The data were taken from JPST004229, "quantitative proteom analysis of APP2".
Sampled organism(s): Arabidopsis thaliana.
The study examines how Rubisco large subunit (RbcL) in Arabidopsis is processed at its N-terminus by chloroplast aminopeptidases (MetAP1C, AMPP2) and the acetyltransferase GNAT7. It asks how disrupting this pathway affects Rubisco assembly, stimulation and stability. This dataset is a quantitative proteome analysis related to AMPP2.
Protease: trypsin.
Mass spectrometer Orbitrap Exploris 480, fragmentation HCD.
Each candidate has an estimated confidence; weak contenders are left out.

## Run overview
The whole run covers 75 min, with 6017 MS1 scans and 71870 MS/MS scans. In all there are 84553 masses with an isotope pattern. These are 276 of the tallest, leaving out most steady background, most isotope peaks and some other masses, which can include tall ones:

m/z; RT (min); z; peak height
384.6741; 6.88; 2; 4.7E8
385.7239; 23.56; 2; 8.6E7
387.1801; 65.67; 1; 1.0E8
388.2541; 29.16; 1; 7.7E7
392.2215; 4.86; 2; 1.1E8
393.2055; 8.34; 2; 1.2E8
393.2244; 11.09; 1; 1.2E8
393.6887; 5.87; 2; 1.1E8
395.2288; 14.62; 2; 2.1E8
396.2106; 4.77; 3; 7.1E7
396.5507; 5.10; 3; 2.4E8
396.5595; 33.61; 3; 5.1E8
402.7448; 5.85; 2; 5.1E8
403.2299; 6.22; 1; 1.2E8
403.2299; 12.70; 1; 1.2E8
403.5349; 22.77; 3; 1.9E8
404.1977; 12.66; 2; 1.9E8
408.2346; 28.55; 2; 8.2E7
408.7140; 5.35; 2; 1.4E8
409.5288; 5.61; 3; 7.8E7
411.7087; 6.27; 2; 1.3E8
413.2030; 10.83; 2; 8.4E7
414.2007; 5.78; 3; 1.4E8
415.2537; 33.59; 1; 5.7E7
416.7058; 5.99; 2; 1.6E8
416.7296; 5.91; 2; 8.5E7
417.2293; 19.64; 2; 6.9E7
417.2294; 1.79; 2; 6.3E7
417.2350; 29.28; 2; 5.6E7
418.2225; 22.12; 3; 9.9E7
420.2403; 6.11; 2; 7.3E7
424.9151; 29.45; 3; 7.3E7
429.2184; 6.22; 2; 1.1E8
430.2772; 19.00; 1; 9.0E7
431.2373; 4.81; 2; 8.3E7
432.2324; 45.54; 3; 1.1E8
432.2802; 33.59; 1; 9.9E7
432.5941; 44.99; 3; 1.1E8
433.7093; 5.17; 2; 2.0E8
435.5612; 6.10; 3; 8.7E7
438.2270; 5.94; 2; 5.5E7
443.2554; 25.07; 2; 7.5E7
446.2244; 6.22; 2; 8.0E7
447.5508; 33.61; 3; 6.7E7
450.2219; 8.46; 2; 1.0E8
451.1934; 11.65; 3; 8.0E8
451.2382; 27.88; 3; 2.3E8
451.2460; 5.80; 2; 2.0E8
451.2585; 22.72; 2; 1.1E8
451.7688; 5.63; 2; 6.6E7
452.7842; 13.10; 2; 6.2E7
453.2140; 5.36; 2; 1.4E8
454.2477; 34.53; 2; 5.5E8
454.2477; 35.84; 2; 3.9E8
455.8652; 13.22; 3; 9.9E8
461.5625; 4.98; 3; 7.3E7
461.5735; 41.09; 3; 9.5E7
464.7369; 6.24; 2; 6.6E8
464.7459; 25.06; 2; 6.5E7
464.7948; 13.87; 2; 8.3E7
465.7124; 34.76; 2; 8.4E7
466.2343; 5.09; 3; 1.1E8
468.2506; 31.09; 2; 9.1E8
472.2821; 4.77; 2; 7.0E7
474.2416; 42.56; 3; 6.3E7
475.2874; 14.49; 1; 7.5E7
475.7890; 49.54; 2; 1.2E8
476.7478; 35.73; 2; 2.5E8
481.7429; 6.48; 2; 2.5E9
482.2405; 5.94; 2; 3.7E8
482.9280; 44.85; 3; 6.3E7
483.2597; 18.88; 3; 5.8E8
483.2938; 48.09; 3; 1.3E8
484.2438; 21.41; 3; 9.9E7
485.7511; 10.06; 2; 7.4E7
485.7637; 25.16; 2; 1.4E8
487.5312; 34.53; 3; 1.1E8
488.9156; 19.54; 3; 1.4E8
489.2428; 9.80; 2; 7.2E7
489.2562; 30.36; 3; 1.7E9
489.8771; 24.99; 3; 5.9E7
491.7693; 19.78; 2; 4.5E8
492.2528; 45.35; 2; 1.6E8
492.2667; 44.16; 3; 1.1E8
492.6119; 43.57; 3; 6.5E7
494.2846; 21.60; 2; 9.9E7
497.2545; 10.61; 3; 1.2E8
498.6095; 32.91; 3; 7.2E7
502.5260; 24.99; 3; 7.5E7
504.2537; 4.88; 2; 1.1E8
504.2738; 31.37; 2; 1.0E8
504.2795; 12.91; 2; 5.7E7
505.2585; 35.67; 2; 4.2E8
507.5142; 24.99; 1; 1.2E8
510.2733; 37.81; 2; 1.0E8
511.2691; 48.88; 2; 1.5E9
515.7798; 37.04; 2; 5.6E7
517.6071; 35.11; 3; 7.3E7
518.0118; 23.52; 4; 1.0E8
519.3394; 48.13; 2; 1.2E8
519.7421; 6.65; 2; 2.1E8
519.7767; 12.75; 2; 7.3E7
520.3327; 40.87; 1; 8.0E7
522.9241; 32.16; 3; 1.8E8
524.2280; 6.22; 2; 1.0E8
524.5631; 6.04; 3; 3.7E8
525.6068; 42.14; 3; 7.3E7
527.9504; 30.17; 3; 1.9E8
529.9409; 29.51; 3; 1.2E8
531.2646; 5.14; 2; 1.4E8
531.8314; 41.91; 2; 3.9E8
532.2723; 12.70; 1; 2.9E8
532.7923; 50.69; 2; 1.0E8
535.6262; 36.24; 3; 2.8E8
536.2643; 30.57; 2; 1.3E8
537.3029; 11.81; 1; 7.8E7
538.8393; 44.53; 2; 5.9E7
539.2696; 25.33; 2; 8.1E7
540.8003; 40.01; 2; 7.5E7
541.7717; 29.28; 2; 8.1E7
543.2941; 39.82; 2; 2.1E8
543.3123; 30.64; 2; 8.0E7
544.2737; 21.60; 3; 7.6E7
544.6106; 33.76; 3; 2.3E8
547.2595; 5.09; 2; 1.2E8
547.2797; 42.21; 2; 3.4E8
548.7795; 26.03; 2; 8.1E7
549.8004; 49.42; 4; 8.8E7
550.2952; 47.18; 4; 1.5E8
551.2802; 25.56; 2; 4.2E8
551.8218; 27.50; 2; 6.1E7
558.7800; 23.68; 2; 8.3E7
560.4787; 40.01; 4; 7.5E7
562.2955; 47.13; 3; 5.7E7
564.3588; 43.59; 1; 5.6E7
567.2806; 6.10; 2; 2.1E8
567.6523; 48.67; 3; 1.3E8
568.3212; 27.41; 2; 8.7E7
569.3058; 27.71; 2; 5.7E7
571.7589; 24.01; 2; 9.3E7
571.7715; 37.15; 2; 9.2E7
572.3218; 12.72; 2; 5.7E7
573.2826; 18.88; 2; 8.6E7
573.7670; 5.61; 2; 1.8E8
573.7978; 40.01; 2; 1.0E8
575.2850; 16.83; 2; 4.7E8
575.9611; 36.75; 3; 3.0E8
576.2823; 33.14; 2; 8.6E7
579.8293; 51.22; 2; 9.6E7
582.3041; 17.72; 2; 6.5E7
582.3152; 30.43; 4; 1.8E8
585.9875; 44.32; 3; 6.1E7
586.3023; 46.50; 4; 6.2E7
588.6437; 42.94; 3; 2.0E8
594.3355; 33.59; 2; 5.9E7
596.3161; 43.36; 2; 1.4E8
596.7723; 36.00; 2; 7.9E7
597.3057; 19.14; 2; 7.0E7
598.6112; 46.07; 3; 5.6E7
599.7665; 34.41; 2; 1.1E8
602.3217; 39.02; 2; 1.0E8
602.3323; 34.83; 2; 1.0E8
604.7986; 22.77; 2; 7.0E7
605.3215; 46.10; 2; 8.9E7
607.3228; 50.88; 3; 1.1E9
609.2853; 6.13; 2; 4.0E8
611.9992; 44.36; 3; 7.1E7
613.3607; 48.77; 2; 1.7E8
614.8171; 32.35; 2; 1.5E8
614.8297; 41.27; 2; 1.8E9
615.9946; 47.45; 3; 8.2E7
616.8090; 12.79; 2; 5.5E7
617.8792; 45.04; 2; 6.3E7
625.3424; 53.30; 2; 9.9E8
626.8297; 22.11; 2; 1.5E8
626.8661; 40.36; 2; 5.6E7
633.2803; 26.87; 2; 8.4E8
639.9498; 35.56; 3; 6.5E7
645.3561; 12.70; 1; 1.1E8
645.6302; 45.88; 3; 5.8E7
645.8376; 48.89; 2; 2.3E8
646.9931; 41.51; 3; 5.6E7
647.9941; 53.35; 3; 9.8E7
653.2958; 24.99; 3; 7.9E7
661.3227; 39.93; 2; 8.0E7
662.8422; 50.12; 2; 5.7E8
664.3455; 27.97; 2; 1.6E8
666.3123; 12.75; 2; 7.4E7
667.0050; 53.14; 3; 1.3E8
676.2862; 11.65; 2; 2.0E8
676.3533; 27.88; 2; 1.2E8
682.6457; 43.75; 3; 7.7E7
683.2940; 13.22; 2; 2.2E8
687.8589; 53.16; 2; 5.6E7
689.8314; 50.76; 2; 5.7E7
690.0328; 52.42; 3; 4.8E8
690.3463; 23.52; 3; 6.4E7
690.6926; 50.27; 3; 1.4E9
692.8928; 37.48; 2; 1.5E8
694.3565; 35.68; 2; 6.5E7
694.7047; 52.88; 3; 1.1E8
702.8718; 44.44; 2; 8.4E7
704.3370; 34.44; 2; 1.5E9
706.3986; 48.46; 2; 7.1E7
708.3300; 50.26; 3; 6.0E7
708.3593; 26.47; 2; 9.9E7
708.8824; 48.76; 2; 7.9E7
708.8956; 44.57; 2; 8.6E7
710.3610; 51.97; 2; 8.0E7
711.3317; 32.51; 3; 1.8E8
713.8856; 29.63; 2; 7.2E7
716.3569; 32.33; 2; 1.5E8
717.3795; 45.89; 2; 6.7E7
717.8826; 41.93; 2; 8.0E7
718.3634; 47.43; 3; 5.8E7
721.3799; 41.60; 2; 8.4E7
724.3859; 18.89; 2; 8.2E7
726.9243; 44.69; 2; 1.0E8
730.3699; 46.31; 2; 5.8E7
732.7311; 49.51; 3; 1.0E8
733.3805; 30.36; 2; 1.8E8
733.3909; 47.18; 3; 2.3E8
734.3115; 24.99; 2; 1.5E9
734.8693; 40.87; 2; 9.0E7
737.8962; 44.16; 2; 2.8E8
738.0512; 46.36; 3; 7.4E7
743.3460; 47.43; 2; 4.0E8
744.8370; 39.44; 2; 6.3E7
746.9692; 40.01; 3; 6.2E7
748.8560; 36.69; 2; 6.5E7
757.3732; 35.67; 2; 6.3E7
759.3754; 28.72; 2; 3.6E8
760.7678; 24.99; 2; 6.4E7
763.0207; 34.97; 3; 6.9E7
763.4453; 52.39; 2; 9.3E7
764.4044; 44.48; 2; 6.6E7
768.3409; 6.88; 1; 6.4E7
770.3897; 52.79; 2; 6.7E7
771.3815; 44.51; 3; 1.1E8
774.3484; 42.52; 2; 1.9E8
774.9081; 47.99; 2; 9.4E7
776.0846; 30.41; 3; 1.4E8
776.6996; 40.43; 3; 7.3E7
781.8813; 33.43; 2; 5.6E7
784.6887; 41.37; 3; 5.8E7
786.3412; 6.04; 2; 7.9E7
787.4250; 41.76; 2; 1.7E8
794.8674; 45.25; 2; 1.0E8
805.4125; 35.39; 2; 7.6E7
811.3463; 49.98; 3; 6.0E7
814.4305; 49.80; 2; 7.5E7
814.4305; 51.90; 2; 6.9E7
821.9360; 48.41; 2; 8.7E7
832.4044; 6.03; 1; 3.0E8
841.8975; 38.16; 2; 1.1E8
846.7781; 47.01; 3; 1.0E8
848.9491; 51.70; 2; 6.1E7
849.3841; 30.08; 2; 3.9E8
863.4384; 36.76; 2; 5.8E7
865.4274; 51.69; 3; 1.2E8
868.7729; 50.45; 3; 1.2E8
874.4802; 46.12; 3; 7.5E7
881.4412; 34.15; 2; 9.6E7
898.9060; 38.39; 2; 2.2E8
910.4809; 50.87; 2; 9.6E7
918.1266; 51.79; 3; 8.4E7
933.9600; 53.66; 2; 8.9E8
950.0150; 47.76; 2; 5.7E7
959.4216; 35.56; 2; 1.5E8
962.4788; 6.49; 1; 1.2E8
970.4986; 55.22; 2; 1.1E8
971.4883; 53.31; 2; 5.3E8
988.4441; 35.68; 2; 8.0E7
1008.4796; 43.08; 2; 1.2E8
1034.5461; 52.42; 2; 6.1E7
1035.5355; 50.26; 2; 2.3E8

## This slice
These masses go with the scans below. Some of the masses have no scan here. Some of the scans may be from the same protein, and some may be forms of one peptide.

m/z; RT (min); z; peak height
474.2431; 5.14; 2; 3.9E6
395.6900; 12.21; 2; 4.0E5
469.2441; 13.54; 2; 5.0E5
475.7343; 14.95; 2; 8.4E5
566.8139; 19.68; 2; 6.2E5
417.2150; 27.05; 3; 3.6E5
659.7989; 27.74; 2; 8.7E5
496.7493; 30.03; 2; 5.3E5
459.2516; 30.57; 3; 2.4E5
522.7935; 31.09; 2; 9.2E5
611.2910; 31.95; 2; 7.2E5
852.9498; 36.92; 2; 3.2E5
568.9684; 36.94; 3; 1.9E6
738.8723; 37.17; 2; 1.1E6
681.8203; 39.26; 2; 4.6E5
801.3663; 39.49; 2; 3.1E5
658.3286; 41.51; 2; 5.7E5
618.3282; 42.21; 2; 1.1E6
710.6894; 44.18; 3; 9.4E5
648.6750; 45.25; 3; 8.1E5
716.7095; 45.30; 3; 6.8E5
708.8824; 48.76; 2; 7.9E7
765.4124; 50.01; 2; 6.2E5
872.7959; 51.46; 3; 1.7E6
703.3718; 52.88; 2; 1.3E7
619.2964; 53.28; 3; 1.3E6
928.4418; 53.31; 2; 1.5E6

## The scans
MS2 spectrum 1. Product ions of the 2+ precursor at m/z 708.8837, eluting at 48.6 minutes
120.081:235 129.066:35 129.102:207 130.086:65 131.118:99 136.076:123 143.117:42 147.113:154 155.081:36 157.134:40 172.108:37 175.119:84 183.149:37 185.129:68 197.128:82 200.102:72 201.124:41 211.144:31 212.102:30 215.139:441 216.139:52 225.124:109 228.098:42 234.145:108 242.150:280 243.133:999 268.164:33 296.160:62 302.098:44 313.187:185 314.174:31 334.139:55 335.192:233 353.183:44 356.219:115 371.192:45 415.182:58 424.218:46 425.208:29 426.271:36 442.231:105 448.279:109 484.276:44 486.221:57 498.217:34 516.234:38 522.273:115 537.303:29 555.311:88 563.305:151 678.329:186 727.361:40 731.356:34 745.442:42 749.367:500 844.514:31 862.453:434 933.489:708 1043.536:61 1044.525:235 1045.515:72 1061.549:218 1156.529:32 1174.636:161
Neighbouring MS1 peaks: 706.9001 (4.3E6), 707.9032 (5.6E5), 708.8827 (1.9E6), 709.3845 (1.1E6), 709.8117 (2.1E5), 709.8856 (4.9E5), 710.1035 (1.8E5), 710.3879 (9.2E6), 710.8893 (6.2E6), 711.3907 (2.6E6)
Best hit: LEIQAIADDITSK 0.99
Source protein: Cytochrome b6 (petB, P56773)
Assignments: 129.102 [y1-H2O], 130.086 [y1-NH3], 147.113 [y1], 157.134 [int. AI-CO], 172.108 [int. QA-CO], 185.129 [int. AI], 200.102 [int. QA], 215.139 [a2], 225.124 [b2-H2O], 234.145 [y2], 242.150 [int. IQ], 243.133 [b2], 302.098 [int. ADD], 313.187 [int. IQA], 335.192 [y3], 353.183 [int. EIQ-H2O], 356.219 [b3], 371.192 [int. EIQ], 415.182 [int. IADD], 426.271 [int. IQAI], 442.231 [int. EIQA], 448.279 [y4], 484.276 [b4], 522.273 [y10-H2O++], 537.303 [b5-H2O], 555.311 [b5], 563.305 [y5], 678.329 [y6], 731.356 [y7-H2O], 749.367 [y7], 862.453 [y8], 933.489 [y9], 1043.536 [y10-H2O], 1044.525 [y10-NH3], 1061.549 [y10], 1174.636 [y11]

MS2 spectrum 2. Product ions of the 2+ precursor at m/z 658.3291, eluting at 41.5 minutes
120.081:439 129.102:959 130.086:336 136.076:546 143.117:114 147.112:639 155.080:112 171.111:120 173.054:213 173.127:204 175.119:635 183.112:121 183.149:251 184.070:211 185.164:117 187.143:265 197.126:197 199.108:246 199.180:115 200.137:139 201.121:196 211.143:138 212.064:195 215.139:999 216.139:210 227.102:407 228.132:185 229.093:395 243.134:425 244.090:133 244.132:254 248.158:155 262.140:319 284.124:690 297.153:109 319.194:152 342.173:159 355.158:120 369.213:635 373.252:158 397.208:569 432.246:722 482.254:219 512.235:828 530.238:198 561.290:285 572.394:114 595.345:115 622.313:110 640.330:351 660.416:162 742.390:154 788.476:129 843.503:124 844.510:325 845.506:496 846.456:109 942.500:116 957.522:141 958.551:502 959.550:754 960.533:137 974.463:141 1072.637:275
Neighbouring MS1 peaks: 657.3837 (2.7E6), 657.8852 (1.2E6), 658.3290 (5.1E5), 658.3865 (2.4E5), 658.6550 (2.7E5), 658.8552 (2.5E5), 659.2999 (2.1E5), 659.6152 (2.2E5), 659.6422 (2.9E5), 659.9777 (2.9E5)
Best hit: NNLESYIYATK 0.99
Source protein: Heat shock 70 kDa protein 17 (HSP70-17, F4JMJ1)
Assignments: 129.102 [y1-H2O], 130.086 [y1-NH3], 136.076 [imm(Y)], 147.112 [y1], 212.064 [b2-NH3], 229.093 [b2], 248.158 [y2], 319.194 [y3], 342.173 [b3], 482.254 [y4], 595.345 [y5], 974.463 [y8]

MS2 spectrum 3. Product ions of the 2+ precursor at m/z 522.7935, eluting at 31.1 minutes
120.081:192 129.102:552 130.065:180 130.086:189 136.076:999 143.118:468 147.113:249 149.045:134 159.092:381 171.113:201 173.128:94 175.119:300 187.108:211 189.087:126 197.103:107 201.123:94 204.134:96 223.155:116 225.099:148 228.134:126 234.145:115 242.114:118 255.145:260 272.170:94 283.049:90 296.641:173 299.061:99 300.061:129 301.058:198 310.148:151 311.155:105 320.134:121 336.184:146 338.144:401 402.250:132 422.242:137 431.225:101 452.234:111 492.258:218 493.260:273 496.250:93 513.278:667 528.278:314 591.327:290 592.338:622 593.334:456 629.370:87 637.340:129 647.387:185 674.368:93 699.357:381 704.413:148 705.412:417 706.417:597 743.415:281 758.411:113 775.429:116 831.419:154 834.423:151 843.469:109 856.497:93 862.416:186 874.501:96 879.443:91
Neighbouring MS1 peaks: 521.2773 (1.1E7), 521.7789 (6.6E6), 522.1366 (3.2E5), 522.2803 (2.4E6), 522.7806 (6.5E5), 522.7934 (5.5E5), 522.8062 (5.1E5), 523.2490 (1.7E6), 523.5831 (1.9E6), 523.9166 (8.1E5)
Best hit: STINNLGIGR 0.80
Source protein: 2-Cys peroxiredoxin BAS1-like, chloroplastic (At5g06290, Q9C5R8) (or a close relative), if the peptide is right
Assignments: 175.119 [y1], 189.087 [b2], 402.250 [y4], 629.370 [y6], 743.415 [y7], 856.497 [y8]

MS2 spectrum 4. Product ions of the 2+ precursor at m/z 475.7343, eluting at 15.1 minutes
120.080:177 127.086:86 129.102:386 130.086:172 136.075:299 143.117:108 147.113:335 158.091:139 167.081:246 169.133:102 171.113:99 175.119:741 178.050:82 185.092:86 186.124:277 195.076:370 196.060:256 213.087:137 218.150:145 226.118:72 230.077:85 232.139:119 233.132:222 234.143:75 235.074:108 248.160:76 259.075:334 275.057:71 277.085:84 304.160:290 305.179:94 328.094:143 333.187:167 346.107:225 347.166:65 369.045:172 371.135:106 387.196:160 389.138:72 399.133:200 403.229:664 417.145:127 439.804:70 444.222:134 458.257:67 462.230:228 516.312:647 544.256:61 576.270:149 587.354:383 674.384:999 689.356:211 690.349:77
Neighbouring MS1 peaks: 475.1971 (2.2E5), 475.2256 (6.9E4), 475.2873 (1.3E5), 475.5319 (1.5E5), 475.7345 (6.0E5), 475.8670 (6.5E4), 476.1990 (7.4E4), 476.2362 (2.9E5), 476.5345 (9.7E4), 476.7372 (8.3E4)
Best hit: EM(+15.99)SALVER 0.99
Source protein: Probable methyltransferase PMT8 (At1g04430, Q940J9) (or a close relative)
Assignments: 158.091 [y1-NH3], 175.119 [y1], 213.087 [b2-CH4SO], 235.074 [int. M(+15.99)S], 259.075 [b2-H2O], 277.085 [b2], 304.160 [y2], 346.107 [b3-H2O], 403.229 [y3], 417.145 [b4-H2O], 516.312 [y4], 587.354 [y5], 674.384 [y6]

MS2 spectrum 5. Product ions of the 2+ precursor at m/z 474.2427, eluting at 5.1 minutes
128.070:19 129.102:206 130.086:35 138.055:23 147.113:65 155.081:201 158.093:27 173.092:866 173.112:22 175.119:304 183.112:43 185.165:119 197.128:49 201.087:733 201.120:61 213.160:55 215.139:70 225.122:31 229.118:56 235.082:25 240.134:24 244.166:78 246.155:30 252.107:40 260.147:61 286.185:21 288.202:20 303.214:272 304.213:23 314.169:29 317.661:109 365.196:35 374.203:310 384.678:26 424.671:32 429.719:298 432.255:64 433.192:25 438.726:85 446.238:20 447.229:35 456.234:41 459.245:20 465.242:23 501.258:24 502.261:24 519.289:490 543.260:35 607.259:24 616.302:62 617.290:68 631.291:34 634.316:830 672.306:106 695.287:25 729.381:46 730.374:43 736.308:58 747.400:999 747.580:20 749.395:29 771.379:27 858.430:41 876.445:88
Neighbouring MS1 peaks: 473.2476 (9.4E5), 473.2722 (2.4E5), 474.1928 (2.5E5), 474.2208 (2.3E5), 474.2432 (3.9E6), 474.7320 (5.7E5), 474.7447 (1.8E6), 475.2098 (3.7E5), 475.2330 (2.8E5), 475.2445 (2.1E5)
Best hit: AELDSEKR 0.99
Source protein: Chlorophyll a-b binding protein CP29.2, chloroplastic (LHCB4.2, Q9XF88) (or a close relative)
Assignments: 158.093 [y1-NH3], 173.092 [a2], 175.119 [y1], 201.087 [b2], 229.118 [int. LD], 260.147 [y4++], 286.185 [y2-NH3], 303.214 [y2], 314.169 [b3], 317.661 [y5++], 365.196 [y6-H2O++], 374.203 [y6++], 429.719 [y7-H2O++], 432.255 [y3], 438.726 [y7++], 465.242 [precursor-H2O++], 502.261 [y4-NH3], 519.289 [y4], 616.302 [y5-H2O], 617.290 [y5-NH3], 634.316 [y5], 730.374 [y6-NH3], 747.400 [y6], 858.430 [y7-H2O], 876.445 [y7]

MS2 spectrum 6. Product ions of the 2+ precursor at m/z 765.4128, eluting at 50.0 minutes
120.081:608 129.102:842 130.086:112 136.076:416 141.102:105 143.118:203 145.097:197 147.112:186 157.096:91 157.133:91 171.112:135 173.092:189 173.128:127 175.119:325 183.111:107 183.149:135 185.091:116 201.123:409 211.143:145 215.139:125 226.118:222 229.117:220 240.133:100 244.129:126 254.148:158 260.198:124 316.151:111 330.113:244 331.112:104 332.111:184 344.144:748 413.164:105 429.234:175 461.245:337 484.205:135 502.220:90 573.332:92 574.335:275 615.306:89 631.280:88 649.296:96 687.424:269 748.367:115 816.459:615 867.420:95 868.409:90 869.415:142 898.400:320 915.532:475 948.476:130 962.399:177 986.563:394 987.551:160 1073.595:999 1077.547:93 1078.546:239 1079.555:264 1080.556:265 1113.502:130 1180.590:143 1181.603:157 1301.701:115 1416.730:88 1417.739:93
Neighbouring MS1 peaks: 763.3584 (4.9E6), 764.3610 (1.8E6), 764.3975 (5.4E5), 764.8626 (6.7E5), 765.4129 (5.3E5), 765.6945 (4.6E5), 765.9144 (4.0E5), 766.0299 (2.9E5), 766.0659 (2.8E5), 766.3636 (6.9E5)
Best hit: IDDISAVELIGGATR 0.99
Source protein: Heat shock 70 kDa protein 17 (HSP70-17, F4JMJ1)
Assignments: 175.119 [y1], 201.123 [a2], 229.117 [b2], 316.151 [a3], 344.144 [b3], 461.245 [y5], 574.335 [y6], 615.306 [b6], 687.424 [y7], 816.459 [y8], 915.532 [y9], 986.563 [y10], 1073.595 [y11], 1301.701 [y13], 1416.730 [y14], 1417.739 [y14 isotope]

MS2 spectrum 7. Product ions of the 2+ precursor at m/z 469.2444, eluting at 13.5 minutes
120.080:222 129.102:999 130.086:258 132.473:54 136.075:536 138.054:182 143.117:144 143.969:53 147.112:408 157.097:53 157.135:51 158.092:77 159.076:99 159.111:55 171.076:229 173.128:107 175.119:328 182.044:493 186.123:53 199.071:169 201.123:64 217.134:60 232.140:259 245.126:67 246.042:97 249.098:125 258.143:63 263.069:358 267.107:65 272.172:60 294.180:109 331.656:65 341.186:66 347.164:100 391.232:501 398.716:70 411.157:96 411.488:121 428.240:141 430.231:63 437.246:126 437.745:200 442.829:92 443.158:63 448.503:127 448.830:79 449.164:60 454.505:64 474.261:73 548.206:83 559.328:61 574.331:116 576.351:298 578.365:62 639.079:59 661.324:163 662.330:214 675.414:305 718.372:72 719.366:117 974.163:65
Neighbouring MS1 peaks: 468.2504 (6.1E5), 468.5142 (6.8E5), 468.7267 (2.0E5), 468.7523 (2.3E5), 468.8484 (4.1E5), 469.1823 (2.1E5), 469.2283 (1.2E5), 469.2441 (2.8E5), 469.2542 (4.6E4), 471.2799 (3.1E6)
Best hit: DM(+15.99)VGKPFK 0.99
Source protein: Heat shock 70 kDa protein 17 (HSP70-17, F4JMJ1)
Assignments: 120.080 [imm(F)], 129.102 [y1-H2O], 130.086 [y1-NH3], 147.112 [y1], 199.071 [b2-CH4SO], 263.069 [b2], 294.180 [y2], 391.232 [y3], 437.246 [precursor-CH4SO++], 559.328 [y5-NH3], 576.351 [y5], 675.414 [y6]

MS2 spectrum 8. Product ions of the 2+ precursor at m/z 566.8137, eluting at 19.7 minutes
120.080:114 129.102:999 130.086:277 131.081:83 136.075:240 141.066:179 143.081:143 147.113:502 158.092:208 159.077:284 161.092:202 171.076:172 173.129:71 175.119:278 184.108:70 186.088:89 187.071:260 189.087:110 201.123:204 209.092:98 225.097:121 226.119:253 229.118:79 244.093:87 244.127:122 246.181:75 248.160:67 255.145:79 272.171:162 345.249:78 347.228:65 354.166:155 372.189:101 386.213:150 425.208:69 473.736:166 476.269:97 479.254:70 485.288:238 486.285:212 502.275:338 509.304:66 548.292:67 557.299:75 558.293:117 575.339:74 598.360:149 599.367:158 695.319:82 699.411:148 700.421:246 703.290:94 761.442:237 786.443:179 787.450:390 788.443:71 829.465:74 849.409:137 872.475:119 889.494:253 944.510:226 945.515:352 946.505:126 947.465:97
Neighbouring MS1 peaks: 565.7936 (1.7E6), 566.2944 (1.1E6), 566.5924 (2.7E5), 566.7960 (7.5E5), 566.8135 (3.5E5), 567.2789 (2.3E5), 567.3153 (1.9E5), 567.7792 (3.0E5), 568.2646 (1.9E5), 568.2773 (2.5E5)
Best hit: DKQSVVESIK 0.99
Source protein: Probable methyltransferase PMT8 (At1g04430, Q940J9)
Assignments: 129.102 [y1-H2O], 130.086 [y1-NH3], 147.113 [y1], 226.119 [b2-H2O], 244.127 [b2], 347.228 [y3], 372.189 [b3], 476.269 [y4], 509.304 [y9++], 558.293 [b5], 575.339 [y5], 761.442 [y7], 872.475 [y8-NH3], 889.494 [y8]

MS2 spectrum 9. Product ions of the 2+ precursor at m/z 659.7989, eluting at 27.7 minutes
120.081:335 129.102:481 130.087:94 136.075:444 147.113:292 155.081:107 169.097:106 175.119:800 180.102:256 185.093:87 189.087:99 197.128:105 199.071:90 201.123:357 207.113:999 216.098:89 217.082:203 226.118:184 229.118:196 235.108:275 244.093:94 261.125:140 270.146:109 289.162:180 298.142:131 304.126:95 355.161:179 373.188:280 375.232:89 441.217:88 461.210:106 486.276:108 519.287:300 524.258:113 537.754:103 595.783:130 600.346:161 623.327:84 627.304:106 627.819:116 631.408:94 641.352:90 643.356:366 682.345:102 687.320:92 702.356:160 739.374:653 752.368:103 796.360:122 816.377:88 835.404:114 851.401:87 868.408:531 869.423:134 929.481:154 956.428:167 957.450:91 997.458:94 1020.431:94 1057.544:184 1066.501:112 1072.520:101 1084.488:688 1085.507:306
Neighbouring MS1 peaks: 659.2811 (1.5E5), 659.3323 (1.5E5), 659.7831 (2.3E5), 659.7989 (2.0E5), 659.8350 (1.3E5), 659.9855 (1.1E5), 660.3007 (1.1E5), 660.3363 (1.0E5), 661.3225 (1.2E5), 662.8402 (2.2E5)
Best hit: SFSEEGYGSVTR 0.99
Source protein: Methylesterase 3 (MES3, O80477) (or a close relative)
Assignments: 120.081 [imm(F)], 136.075 [imm(Y)], 175.119 [y1], 189.087 [int. SE-CO], 199.071 [int. SE-H2O], 201.123 [int. VT], 207.113 [a2], 217.082 [int. SE], 235.108 [b2], 304.126 [b3-H2O], 375.232 [y3], 519.287 [y5], 682.345 [y6], 739.374 [y7], 851.401 [y8-NH3], 868.408 [y8], 997.458 [y9], 1084.488 [y10]

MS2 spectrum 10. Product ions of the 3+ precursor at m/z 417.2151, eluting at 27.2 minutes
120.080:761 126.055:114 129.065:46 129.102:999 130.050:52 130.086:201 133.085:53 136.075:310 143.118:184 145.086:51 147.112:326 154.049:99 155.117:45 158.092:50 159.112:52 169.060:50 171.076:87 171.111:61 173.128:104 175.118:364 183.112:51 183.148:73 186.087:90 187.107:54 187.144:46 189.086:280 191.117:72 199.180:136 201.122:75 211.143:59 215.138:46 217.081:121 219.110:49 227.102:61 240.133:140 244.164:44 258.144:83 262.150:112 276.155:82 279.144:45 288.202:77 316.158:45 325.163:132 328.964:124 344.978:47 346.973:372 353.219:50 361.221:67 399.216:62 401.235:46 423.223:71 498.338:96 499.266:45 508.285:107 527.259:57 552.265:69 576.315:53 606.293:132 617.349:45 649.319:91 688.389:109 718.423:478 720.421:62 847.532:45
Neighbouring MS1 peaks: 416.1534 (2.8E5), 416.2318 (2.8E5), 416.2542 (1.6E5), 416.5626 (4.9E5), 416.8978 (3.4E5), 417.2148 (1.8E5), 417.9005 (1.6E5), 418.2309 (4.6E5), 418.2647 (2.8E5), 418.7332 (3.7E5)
Best hit: EKLETPEFEK 0.99
Source protein: Heat shock 70 kDa protein 17 (HSP70-17, F4JMJ1)
Assignments: 120.080 [imm(F)], 129.102 [y1-H2O], 130.086 [y1-NH3], 147.112 [y1], 240.133 [b2-H2O], 258.144 [b2], 276.155 [y2], 316.158 [y5-H2O++], 325.163 [y5++], 353.219 [b3-H2O], 423.223 [y3], 552.265 [y4], 649.319 [y5]

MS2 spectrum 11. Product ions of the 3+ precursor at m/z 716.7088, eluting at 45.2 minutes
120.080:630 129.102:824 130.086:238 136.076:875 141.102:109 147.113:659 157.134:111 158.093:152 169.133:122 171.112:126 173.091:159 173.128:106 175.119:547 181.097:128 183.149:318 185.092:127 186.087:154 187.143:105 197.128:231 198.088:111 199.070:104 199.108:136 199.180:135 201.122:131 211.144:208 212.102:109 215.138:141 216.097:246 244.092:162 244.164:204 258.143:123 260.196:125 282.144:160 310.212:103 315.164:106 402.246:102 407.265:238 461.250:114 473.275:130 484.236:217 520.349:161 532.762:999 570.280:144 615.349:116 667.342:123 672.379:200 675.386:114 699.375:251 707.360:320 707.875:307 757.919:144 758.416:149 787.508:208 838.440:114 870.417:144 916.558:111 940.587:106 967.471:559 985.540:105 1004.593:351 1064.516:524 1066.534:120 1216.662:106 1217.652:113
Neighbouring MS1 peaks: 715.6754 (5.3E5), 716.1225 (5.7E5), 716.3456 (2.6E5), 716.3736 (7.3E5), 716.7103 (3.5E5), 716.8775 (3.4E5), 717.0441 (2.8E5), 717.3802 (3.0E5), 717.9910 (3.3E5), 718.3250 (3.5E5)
Best hit: IPVKDM(+15.99)VVSVPPYFGQAER 0.90
Source protein: Heat shock 70 kDa protein 17 (HSP70-17, F4JMJ1)
Assignments: 120.080 [imm(F)], 136.076 [imm(Y)], 158.093 [y1-NH3], 175.119 [y1], 183.149 [a2], 211.144 [b2], 310.212 [b3], 484.236 [y8++], 532.762 [y9++], 870.417 [y7], 967.471 [y8], 985.540 [b9], 1064.516 [y9]
Probably mixed in: QSGDQEAPVIFLK, 2+, precursor 716.38. Ions: 147.113 [y1], 216.097 [b2], 260.196 [y2], 407.265 [y3], 520.349 [y4], 787.508 [y7], 1216.662 [y11]

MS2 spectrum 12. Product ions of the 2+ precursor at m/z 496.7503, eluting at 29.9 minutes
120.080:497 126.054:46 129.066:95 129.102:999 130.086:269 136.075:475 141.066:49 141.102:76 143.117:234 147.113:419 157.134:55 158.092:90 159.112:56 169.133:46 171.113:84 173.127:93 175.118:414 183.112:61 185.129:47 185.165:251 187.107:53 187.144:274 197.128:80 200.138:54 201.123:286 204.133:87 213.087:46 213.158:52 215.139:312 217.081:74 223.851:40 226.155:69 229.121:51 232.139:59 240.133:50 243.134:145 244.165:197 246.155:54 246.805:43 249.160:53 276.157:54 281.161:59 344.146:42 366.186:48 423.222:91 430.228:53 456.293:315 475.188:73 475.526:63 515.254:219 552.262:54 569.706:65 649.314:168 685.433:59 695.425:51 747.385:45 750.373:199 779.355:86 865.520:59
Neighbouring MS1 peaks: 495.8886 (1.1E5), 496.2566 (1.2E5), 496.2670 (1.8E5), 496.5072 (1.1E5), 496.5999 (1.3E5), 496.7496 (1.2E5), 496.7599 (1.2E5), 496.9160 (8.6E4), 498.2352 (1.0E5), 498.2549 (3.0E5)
Against scan 10, the neutral mass is about 257.14 Da lighter. Shared peaks include scan 10's y1, y2, y3, y4 and y5.
Best hit: LETPEFEK 0.99
Source protein: Heat shock 70 kDa protein 17 (HSP70-17, F4JMJ1)
Assignments: 120.080 [imm(F)], 129.102 [y1-H2O], 130.086 [y1-NH3], 147.113 [y1], 215.139 [a2], 243.134 [b2], 276.157 [y2], 423.222 [y3], 552.262 [y4], 649.314 [y5], 750.373 [y6]

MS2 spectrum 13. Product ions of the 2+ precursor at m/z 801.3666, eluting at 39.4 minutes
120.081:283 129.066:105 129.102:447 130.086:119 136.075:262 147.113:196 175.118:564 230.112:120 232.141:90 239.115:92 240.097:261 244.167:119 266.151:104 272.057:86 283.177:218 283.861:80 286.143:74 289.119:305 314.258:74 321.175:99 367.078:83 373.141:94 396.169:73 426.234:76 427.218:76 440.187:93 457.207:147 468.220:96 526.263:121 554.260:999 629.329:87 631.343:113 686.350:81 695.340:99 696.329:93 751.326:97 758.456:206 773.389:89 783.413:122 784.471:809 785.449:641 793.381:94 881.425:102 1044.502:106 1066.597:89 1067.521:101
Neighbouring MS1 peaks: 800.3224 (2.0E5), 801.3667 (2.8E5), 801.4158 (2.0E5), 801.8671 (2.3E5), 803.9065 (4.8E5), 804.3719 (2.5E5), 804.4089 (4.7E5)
Best hit: QQVDSYWNLM(+15.99)SSK 0.99
Source protein: Probable methyltransferase PMT8 (At1g04430, Q940J9)
Assignments: 129.102 [y1-H2O], 130.086 [y1-NH3], 136.075 [imm(Y)], 147.113 [y1], 239.115 [b2-H2O], 240.097 [b2-NH3], 321.175 [y3], 468.220 [y4], 631.343 [y6-CH4SO], 695.340 [y6], 881.425 [y7], 1044.502 [y8], 1067.521 [y9-CH4SO]

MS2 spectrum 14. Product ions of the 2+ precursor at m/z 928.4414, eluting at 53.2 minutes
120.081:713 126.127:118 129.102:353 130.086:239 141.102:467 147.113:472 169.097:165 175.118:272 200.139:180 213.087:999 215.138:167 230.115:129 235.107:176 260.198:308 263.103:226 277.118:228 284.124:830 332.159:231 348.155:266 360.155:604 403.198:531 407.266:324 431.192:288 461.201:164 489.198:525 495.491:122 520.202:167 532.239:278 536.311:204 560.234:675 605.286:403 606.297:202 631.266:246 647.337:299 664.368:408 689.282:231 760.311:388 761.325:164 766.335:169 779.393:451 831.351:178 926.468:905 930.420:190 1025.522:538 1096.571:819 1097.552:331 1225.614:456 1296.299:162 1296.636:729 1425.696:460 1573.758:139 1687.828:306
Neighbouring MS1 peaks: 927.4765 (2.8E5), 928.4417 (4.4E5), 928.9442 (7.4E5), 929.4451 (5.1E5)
Best hit: APDFEAEAVFDQEFIK 0.99
Source protein: 2-Cys peroxiredoxin BAS1-like, chloroplastic (At5g06290, Q9C5R8) (or a close relative)
Assignments: 120.081 [imm(F)], 129.102 [y1-H2O], 130.086 [y1-NH3], 141.102 [a2], 147.113 [y1], 169.097 [b2], 213.087 [int. PD], 235.107 [int. DF-CO], 260.198 [y2], 263.103 [int. DF], 277.118 [int. FE], 284.124 [b3], 348.155 [int. FEA], 360.155 [int. PDF], 403.198 [a4], 407.266 [y3], 431.192 [b4], 489.198 [int. PDFE], 520.202 [int. FDQE], 532.239 [a5], 536.311 [y4], 560.234 [b5], 631.266 [b6], 647.337 [y5-NH3], 664.368 [y5], 689.282 [int. PDFEAE], 760.311 [b7], 779.393 [y6], 831.351 [b8], 926.468 [y7], 930.420 [b9], 1025.522 [y8], 1096.571 [y9], 1225.614 [y10], 1296.636 [y11], 1425.696 [y12]

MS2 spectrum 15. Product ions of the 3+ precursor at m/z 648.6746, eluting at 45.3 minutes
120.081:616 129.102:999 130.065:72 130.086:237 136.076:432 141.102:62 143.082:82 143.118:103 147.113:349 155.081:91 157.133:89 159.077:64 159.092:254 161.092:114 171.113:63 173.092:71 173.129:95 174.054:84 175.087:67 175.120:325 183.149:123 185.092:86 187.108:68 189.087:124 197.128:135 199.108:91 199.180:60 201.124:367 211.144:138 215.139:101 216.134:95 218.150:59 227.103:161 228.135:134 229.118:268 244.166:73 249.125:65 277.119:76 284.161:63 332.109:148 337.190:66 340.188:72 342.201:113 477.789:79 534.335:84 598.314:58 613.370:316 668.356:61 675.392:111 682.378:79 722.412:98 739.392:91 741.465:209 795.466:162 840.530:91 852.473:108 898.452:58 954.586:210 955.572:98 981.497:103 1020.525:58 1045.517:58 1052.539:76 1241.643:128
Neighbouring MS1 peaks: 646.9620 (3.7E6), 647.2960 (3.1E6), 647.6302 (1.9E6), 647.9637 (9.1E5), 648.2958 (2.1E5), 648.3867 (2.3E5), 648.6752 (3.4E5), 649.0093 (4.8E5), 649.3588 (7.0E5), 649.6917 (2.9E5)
Best hit: TSLWSKPVFTSTEVYAK 0.90
Source protein: Heat shock 70 kDa protein 17 (HSP70-17, F4JMJ1)
Assignments: 120.081 [imm(F)], 129.102 [y1-H2O], 130.086 [y1-NH3], 136.076 [imm(Y)], 147.113 [y1], 159.092 [imm(W)], 161.092 [a2], 189.087 [b2], 201.124 [y2-NH3], 218.150 [y2], 284.161 [b3-H2O], 668.356 [b12++], 898.452 [y8], 1045.517 [y9], 1241.643 [y11]

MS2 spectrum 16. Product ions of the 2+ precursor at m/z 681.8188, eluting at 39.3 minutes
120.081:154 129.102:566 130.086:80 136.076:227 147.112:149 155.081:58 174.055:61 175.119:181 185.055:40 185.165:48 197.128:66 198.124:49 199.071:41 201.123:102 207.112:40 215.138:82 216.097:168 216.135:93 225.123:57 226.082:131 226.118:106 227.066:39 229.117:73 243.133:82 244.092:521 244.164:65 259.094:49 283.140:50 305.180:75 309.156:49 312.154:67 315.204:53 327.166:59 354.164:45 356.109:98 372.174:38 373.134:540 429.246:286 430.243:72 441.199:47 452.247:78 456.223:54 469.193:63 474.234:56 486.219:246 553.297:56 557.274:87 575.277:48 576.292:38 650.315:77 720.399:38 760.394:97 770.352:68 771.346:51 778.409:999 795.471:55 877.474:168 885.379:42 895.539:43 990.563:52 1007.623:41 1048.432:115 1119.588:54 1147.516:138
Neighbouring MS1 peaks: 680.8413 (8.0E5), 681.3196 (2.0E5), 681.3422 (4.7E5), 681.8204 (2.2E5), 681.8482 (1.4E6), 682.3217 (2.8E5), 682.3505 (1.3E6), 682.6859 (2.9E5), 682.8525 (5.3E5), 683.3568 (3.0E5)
Best hit: SKVYDW(+3.99)FEER 0.60
Source protein: Cytochrome b6 (petB, P56773), if the peptide is right
Assignments: 120.081 [imm(F)], 136.076 [imm(Y)], 175.119 [y1], 198.124 [b2-H2O], 216.135 [b2], 315.204 [b3], 575.277 [b5-H2O], 770.352 [y5], 885.379 [y6], 1048.432 [y7], 1147.516 [y8]

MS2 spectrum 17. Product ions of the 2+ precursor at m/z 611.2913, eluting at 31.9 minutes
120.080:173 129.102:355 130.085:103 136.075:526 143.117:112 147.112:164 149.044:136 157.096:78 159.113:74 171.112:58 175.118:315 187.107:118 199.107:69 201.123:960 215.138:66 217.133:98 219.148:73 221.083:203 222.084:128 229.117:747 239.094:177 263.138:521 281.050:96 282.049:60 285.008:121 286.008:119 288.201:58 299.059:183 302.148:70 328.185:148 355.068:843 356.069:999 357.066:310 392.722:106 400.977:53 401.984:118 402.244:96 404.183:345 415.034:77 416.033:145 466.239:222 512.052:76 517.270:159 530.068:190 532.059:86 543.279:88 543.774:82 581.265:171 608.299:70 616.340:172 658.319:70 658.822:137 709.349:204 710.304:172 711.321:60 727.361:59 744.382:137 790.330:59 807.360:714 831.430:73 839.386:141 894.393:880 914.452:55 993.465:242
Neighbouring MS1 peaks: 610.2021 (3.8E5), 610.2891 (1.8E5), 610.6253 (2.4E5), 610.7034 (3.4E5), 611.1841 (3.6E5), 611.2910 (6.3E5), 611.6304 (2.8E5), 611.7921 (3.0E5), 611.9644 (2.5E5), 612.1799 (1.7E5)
Best hit: DLVSPEDYQR 0.99
Source protein: Methylesterase 3 (MES3, O80477)
Assignments: 136.075 [imm(Y)], 159.113 [int. VS-CO], 175.118 [y1], 187.107 [int. VS], 201.123 [a2], 229.117 [b2], 328.185 [b3], 404.183 [y6++], 466.239 [y3], 581.265 [y4], 710.304 [y5], 790.330 [y6-NH3], 807.360 [y6], 894.393 [y7], 993.465 [y8]
Probably mixed in: LLHSDTGDYSQVDLNR, 3+, precursor 611.63. Ions: 402.244 [y3], 517.270 [y4], 616.340 [y5], 831.430 [y7], 839.386 [b8]

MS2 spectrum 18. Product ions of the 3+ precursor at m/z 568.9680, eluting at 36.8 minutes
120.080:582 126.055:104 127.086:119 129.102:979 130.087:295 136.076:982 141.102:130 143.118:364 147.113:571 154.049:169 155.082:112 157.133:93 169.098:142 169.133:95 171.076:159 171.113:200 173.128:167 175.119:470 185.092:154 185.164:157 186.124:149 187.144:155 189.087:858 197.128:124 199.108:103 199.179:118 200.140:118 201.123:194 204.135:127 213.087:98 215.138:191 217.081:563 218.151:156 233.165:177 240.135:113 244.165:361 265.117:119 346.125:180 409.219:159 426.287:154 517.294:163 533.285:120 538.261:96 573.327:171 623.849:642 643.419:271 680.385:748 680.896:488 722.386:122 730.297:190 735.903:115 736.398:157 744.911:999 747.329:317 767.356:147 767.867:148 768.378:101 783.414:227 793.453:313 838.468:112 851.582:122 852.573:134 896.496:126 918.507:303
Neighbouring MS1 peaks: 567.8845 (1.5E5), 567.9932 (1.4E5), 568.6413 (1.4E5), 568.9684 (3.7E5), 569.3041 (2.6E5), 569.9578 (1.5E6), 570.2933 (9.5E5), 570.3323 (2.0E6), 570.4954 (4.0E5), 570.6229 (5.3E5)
Best hit: SEELTARPVAIEYAR 0.99
Source protein: Heat shock 70 kDa protein 17 (HSP70-17, F4JMJ1)
Assignments: 136.076 [imm(Y)], 175.119 [y1], 189.087 [a2], 217.081 [b2], 346.125 [b3], 409.219 [y3], 538.261 [y4], 573.327 [y10++], 623.849 [y11++], 680.385 [y12++], 722.386 [y6], 735.903 [y13-H2O++], 736.398 [y13-NH3++], 744.911 [y13++], 918.507 [y8]

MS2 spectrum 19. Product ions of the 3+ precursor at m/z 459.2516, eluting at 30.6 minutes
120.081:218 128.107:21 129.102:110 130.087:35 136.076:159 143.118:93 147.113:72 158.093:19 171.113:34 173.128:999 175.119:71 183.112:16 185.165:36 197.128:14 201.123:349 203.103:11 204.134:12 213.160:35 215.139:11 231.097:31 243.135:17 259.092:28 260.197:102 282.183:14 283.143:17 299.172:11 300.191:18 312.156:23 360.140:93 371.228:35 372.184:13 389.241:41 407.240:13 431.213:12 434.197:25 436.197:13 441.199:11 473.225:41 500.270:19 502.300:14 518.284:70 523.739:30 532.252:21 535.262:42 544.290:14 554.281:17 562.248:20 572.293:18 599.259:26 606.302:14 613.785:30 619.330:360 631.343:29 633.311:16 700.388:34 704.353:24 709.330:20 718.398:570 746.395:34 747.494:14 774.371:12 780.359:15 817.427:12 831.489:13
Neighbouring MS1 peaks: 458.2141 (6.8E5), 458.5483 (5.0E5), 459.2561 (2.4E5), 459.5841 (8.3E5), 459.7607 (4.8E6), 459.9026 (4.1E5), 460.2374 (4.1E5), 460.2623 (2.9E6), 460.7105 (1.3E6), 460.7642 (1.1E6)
Best hit: KSPALVAFQSGDR 0.65 / ETKEKLEEELK 0.15
More than one peptide fits the precursor and some of the fragments.
Source protein: Heat shock 70 kDa protein 17 (HSP70-17, F4JMJ1), if the peptide is right
Assignments (best match): 120.081 [imm(F)], 158.093 [y1-NH3], 175.119 [y1], 431.213 [y8-H2O++], 434.197 [y4], 562.248 [y5], 572.293 [y11-NH3++], 709.330 [y6], 780.359 [y7]

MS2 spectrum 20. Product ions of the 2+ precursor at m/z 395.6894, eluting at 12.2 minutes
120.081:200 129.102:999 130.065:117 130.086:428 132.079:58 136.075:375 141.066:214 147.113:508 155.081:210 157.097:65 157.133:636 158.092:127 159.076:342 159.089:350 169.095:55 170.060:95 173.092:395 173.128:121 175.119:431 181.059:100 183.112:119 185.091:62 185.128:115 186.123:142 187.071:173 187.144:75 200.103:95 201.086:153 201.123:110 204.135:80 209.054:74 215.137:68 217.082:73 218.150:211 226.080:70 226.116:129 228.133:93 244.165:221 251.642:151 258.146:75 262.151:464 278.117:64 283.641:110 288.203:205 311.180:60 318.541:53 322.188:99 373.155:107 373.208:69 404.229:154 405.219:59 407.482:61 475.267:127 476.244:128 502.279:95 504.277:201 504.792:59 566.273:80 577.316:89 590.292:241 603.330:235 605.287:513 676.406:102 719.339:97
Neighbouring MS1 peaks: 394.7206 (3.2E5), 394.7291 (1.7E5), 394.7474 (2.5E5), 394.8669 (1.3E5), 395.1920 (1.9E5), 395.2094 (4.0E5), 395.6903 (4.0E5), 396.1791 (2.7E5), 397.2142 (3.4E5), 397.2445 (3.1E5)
Best hit: AEDAWAK 0.99
Source protein: Chloroplast envelope quinone oxidoreductase homolog (CEQORH, Q9SV68)
Assignments: 129.102 [y1-H2O], 130.086 [y1-NH3], 147.113 [y1], 159.089 [imm(W)], 173.092 [a2], 201.086 [b2], 201.123 [y2-NH3], 218.150 [y2], 404.229 [y3], 475.267 [y4], 590.292 [y5], 719.339 [y6]

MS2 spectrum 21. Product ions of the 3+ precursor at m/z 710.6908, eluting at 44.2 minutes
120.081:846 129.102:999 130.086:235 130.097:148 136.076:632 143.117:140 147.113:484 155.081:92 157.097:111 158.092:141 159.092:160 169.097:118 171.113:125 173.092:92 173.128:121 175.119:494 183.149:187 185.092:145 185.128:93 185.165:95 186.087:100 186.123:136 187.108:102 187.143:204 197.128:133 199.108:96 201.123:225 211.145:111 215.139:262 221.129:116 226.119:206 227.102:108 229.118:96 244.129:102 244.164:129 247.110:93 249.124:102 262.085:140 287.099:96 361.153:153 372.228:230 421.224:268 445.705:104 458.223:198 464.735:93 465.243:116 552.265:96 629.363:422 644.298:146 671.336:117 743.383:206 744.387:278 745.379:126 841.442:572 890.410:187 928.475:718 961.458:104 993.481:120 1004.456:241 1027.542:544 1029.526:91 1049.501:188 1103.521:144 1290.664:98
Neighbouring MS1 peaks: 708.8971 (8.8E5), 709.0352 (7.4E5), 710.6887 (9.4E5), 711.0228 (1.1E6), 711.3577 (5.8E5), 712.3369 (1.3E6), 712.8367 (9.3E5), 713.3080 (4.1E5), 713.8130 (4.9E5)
Best hit: DKDVWVM(+15.99)NVVSPDGPNTLK 0.99
Source protein: Probable methyltransferase PMT8 (At1g04430, Q940J9)
Assignments: 129.102 [y1-H2O], 130.086 [y1-NH3], 147.113 [y1], 155.081 [int. GP], 157.097 [int. SP-CO], 159.092 [imm(W)], 169.097 [int. VS-H2O], 185.092 [int. SP], 187.108 [int. VS], 187.143 [int. TL-CO], 197.128 [int. TL-H2O], 215.139 [int. TL], 226.119 [b2-H2O], 227.102 [b2-NH3], 244.129 [b2], 247.110 [int. VM(+15.99)], 262.085 [int. M(+15.99)N], 361.153 [int. VM(+15.99)N], 421.224 [y8++], 445.705 [b7++], 458.223 [b4], 464.735 [y9++], 552.265 [b9++], 629.363 [y6], 644.298 [b5], 743.383 [b6], 744.387 [y7], 841.442 [y8], 890.410 [b7], 928.475 [y9], 1004.456 [b8], 1027.542 [y10], 1103.521 [b9]

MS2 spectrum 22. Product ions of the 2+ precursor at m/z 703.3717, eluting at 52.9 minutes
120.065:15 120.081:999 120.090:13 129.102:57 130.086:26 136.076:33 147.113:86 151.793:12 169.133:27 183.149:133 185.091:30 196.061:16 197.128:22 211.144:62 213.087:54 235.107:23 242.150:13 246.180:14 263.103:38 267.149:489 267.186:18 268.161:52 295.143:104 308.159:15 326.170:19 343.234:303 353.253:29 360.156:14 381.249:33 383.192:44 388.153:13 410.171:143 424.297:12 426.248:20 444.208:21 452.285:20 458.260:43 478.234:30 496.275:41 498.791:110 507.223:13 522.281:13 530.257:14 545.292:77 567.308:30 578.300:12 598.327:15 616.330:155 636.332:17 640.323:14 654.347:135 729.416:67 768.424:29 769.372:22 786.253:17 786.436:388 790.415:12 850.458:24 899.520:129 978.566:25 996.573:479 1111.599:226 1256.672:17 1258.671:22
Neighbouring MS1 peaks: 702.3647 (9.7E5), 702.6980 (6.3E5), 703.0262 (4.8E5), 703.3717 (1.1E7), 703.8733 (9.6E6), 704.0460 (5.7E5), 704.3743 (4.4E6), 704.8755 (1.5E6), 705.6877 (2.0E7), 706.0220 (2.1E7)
Best hit: FFDPLGLASDPVK 0.99
Source protein: Chlorophyll a-b binding protein CP29.2, chloroplastic (LHCB4.2, Q9XF88)
Assignments: 120.081 [imm(F)], 129.102 [y1-H2O], 130.086 [y1-NH3], 147.113 [y1], 169.133 [int. PV-CO], 183.149 [int. PL-CO], 185.091 [int. DP-CO], 197.128 [int. PV], 211.144 [int. PL], 213.087 [int. DP], 235.107 [int. FD-CO], 242.150 [int. GLA], 246.180 [y2], 263.103 [int. FD], 267.149 [a2], 295.143 [b2], 326.170 [int. DPL], 343.234 [y3], 360.156 [int. FDP], 381.249 [int. PLGL], 383.192 [int. DPLG], 410.171 [b3], 452.285 [int. PLGLA], 458.260 [y4], 498.791 [y10++], 507.223 [b4], 545.292 [y5], 616.330 [y6], 729.416 [y7], 768.424 [y8-H2O], 786.436 [y8], 790.415 [b7], 899.520 [y9], 978.566 [y10-H2O], 996.573 [y10], 1111.599 [y11], 1258.671 [y12]

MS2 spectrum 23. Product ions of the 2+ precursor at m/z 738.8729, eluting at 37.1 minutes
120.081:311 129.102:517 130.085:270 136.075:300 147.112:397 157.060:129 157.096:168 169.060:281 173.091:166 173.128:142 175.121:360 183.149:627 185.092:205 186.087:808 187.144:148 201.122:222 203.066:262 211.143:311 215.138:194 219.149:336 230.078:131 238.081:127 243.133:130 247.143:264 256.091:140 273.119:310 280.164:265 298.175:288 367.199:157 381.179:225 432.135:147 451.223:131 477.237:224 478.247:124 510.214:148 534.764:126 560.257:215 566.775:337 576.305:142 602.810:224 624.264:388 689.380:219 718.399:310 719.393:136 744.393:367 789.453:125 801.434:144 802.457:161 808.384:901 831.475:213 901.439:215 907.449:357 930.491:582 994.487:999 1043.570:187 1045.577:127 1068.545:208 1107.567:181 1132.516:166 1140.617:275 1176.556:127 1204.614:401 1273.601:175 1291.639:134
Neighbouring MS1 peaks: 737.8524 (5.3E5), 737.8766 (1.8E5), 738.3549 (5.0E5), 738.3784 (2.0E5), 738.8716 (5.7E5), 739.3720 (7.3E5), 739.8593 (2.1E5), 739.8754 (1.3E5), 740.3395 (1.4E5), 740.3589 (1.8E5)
Best hit: GQSPISVAINEM(+15.99)SK 0.99
Source protein: Heat shock 70 kDa protein 17 (HSP70-17, F4JMJ1)
Assignments: 129.102 [y1-H2O], 130.085 [y1-NH3], 147.112 [y1], 169.060 [b2-NH3], 186.087 [b2], 256.091 [b3-NH3], 273.119 [b3], 280.164 [int. SPI-H2O], 298.175 [int. SPI], 381.179 [y3], 602.810 [y11++], 624.264 [y5], 808.384 [y7], 907.449 [y8], 930.491 [y9-CH4SO], 994.487 [y9], 1043.570 [y10-CH4SO], 1107.567 [y10], 1140.617 [y11-CH4SO], 1204.614 [y11]

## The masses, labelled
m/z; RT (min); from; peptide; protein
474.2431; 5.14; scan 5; AELDSEKR; LHCB4.2 (or a close relative)
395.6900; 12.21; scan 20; AEDAWAK; CEQORH
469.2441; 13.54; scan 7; DM(+15.99)VGKPFK; HSP70-17
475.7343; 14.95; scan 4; EM(+15.99)SALVER; At1g04430 (or a close relative)
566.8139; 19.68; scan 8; DKQSVVESIK; At1g04430
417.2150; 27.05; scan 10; EKLETPEFEK; HSP70-17
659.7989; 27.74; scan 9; SFSEEGYGSVTR; MES3 (or a close relative)
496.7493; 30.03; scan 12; LETPEFEK; HSP70-17
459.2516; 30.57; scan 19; KSPALVAFQSGDR (uncertain); HSP70-17, if the peptide is right
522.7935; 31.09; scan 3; STINNLGIGR (uncertain); At5g06290 (or a close relative), if the peptide is right
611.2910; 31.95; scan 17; DLVSPEDYQR; MES3
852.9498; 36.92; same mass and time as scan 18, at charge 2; SEELTARPVAIEYAR; HSP70-17
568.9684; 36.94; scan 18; SEELTARPVAIEYAR; HSP70-17
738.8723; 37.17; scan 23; GQSPISVAINEM(+15.99)SK; HSP70-17
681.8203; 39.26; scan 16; SKVYDW(+3.99)FEER (uncertain); petB, if the peptide is right
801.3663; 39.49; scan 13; QQVDSYWNLM(+15.99)SSK; At1g04430
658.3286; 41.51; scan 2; NNLESYIYATK; HSP70-17
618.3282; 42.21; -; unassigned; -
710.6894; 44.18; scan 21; DKDVWVM(+15.99)NVVSPDGPNTLK; At1g04430
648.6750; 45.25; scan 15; TSLWSKPVFTSTEVYAK; HSP70-17
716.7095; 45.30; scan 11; IPVKDM(+15.99)VVSVPPYFGQAER; HSP70-17
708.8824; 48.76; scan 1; LEIQAIADDITSK; petB
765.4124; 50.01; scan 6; IDDISAVELIGGATR; HSP70-17
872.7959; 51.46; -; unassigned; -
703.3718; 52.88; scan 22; FFDPLGLASDPVK; LHCB4.2
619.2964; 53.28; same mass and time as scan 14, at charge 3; APDFEAEAVFDQEFIK; At5g06290 (or a close relative)
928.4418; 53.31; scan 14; APDFEAEAVFDQEFIK; At5g06290 (or a close relative)

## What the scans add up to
- Scans 2, 6, 7, 10, 11, 12, 15, 18 and 23: 9 peptides of Heat shock 70 kDa protein 17 (HSP70-17, F4JMJ1). These scans cover residues 46-59, 96-103, 160-178, 366-380, 664-684, 735-749 and 798-814 of its 867 residues. Scan 19 may belong here too.
- Scans 4, 8, 13 and 21: 4 peptides of Probable methyltransferase PMT8 (At1g04430, Q940J9). These scans cover residues 333-340, 442-454, 479-497 and 562-571 of its 623 residues. 1 of the peptides could also come from a close relative.
- Scans 5 and 22: 2 peptides of Chlorophyll a-b binding protein CP29.2, chloroplastic (LHCB4.2, Q9XF88). These scans cover residues 205-212 and 219-231 of its 287 residues. 1 of the peptides could also come from a close relative.
- Scans 9 and 17: 2 peptides of Methylesterase 3 (MES3, O80477). These scans cover residues 194-205 and 213-222 of its 263 residues. 1 of the peptides could also come from a close relative.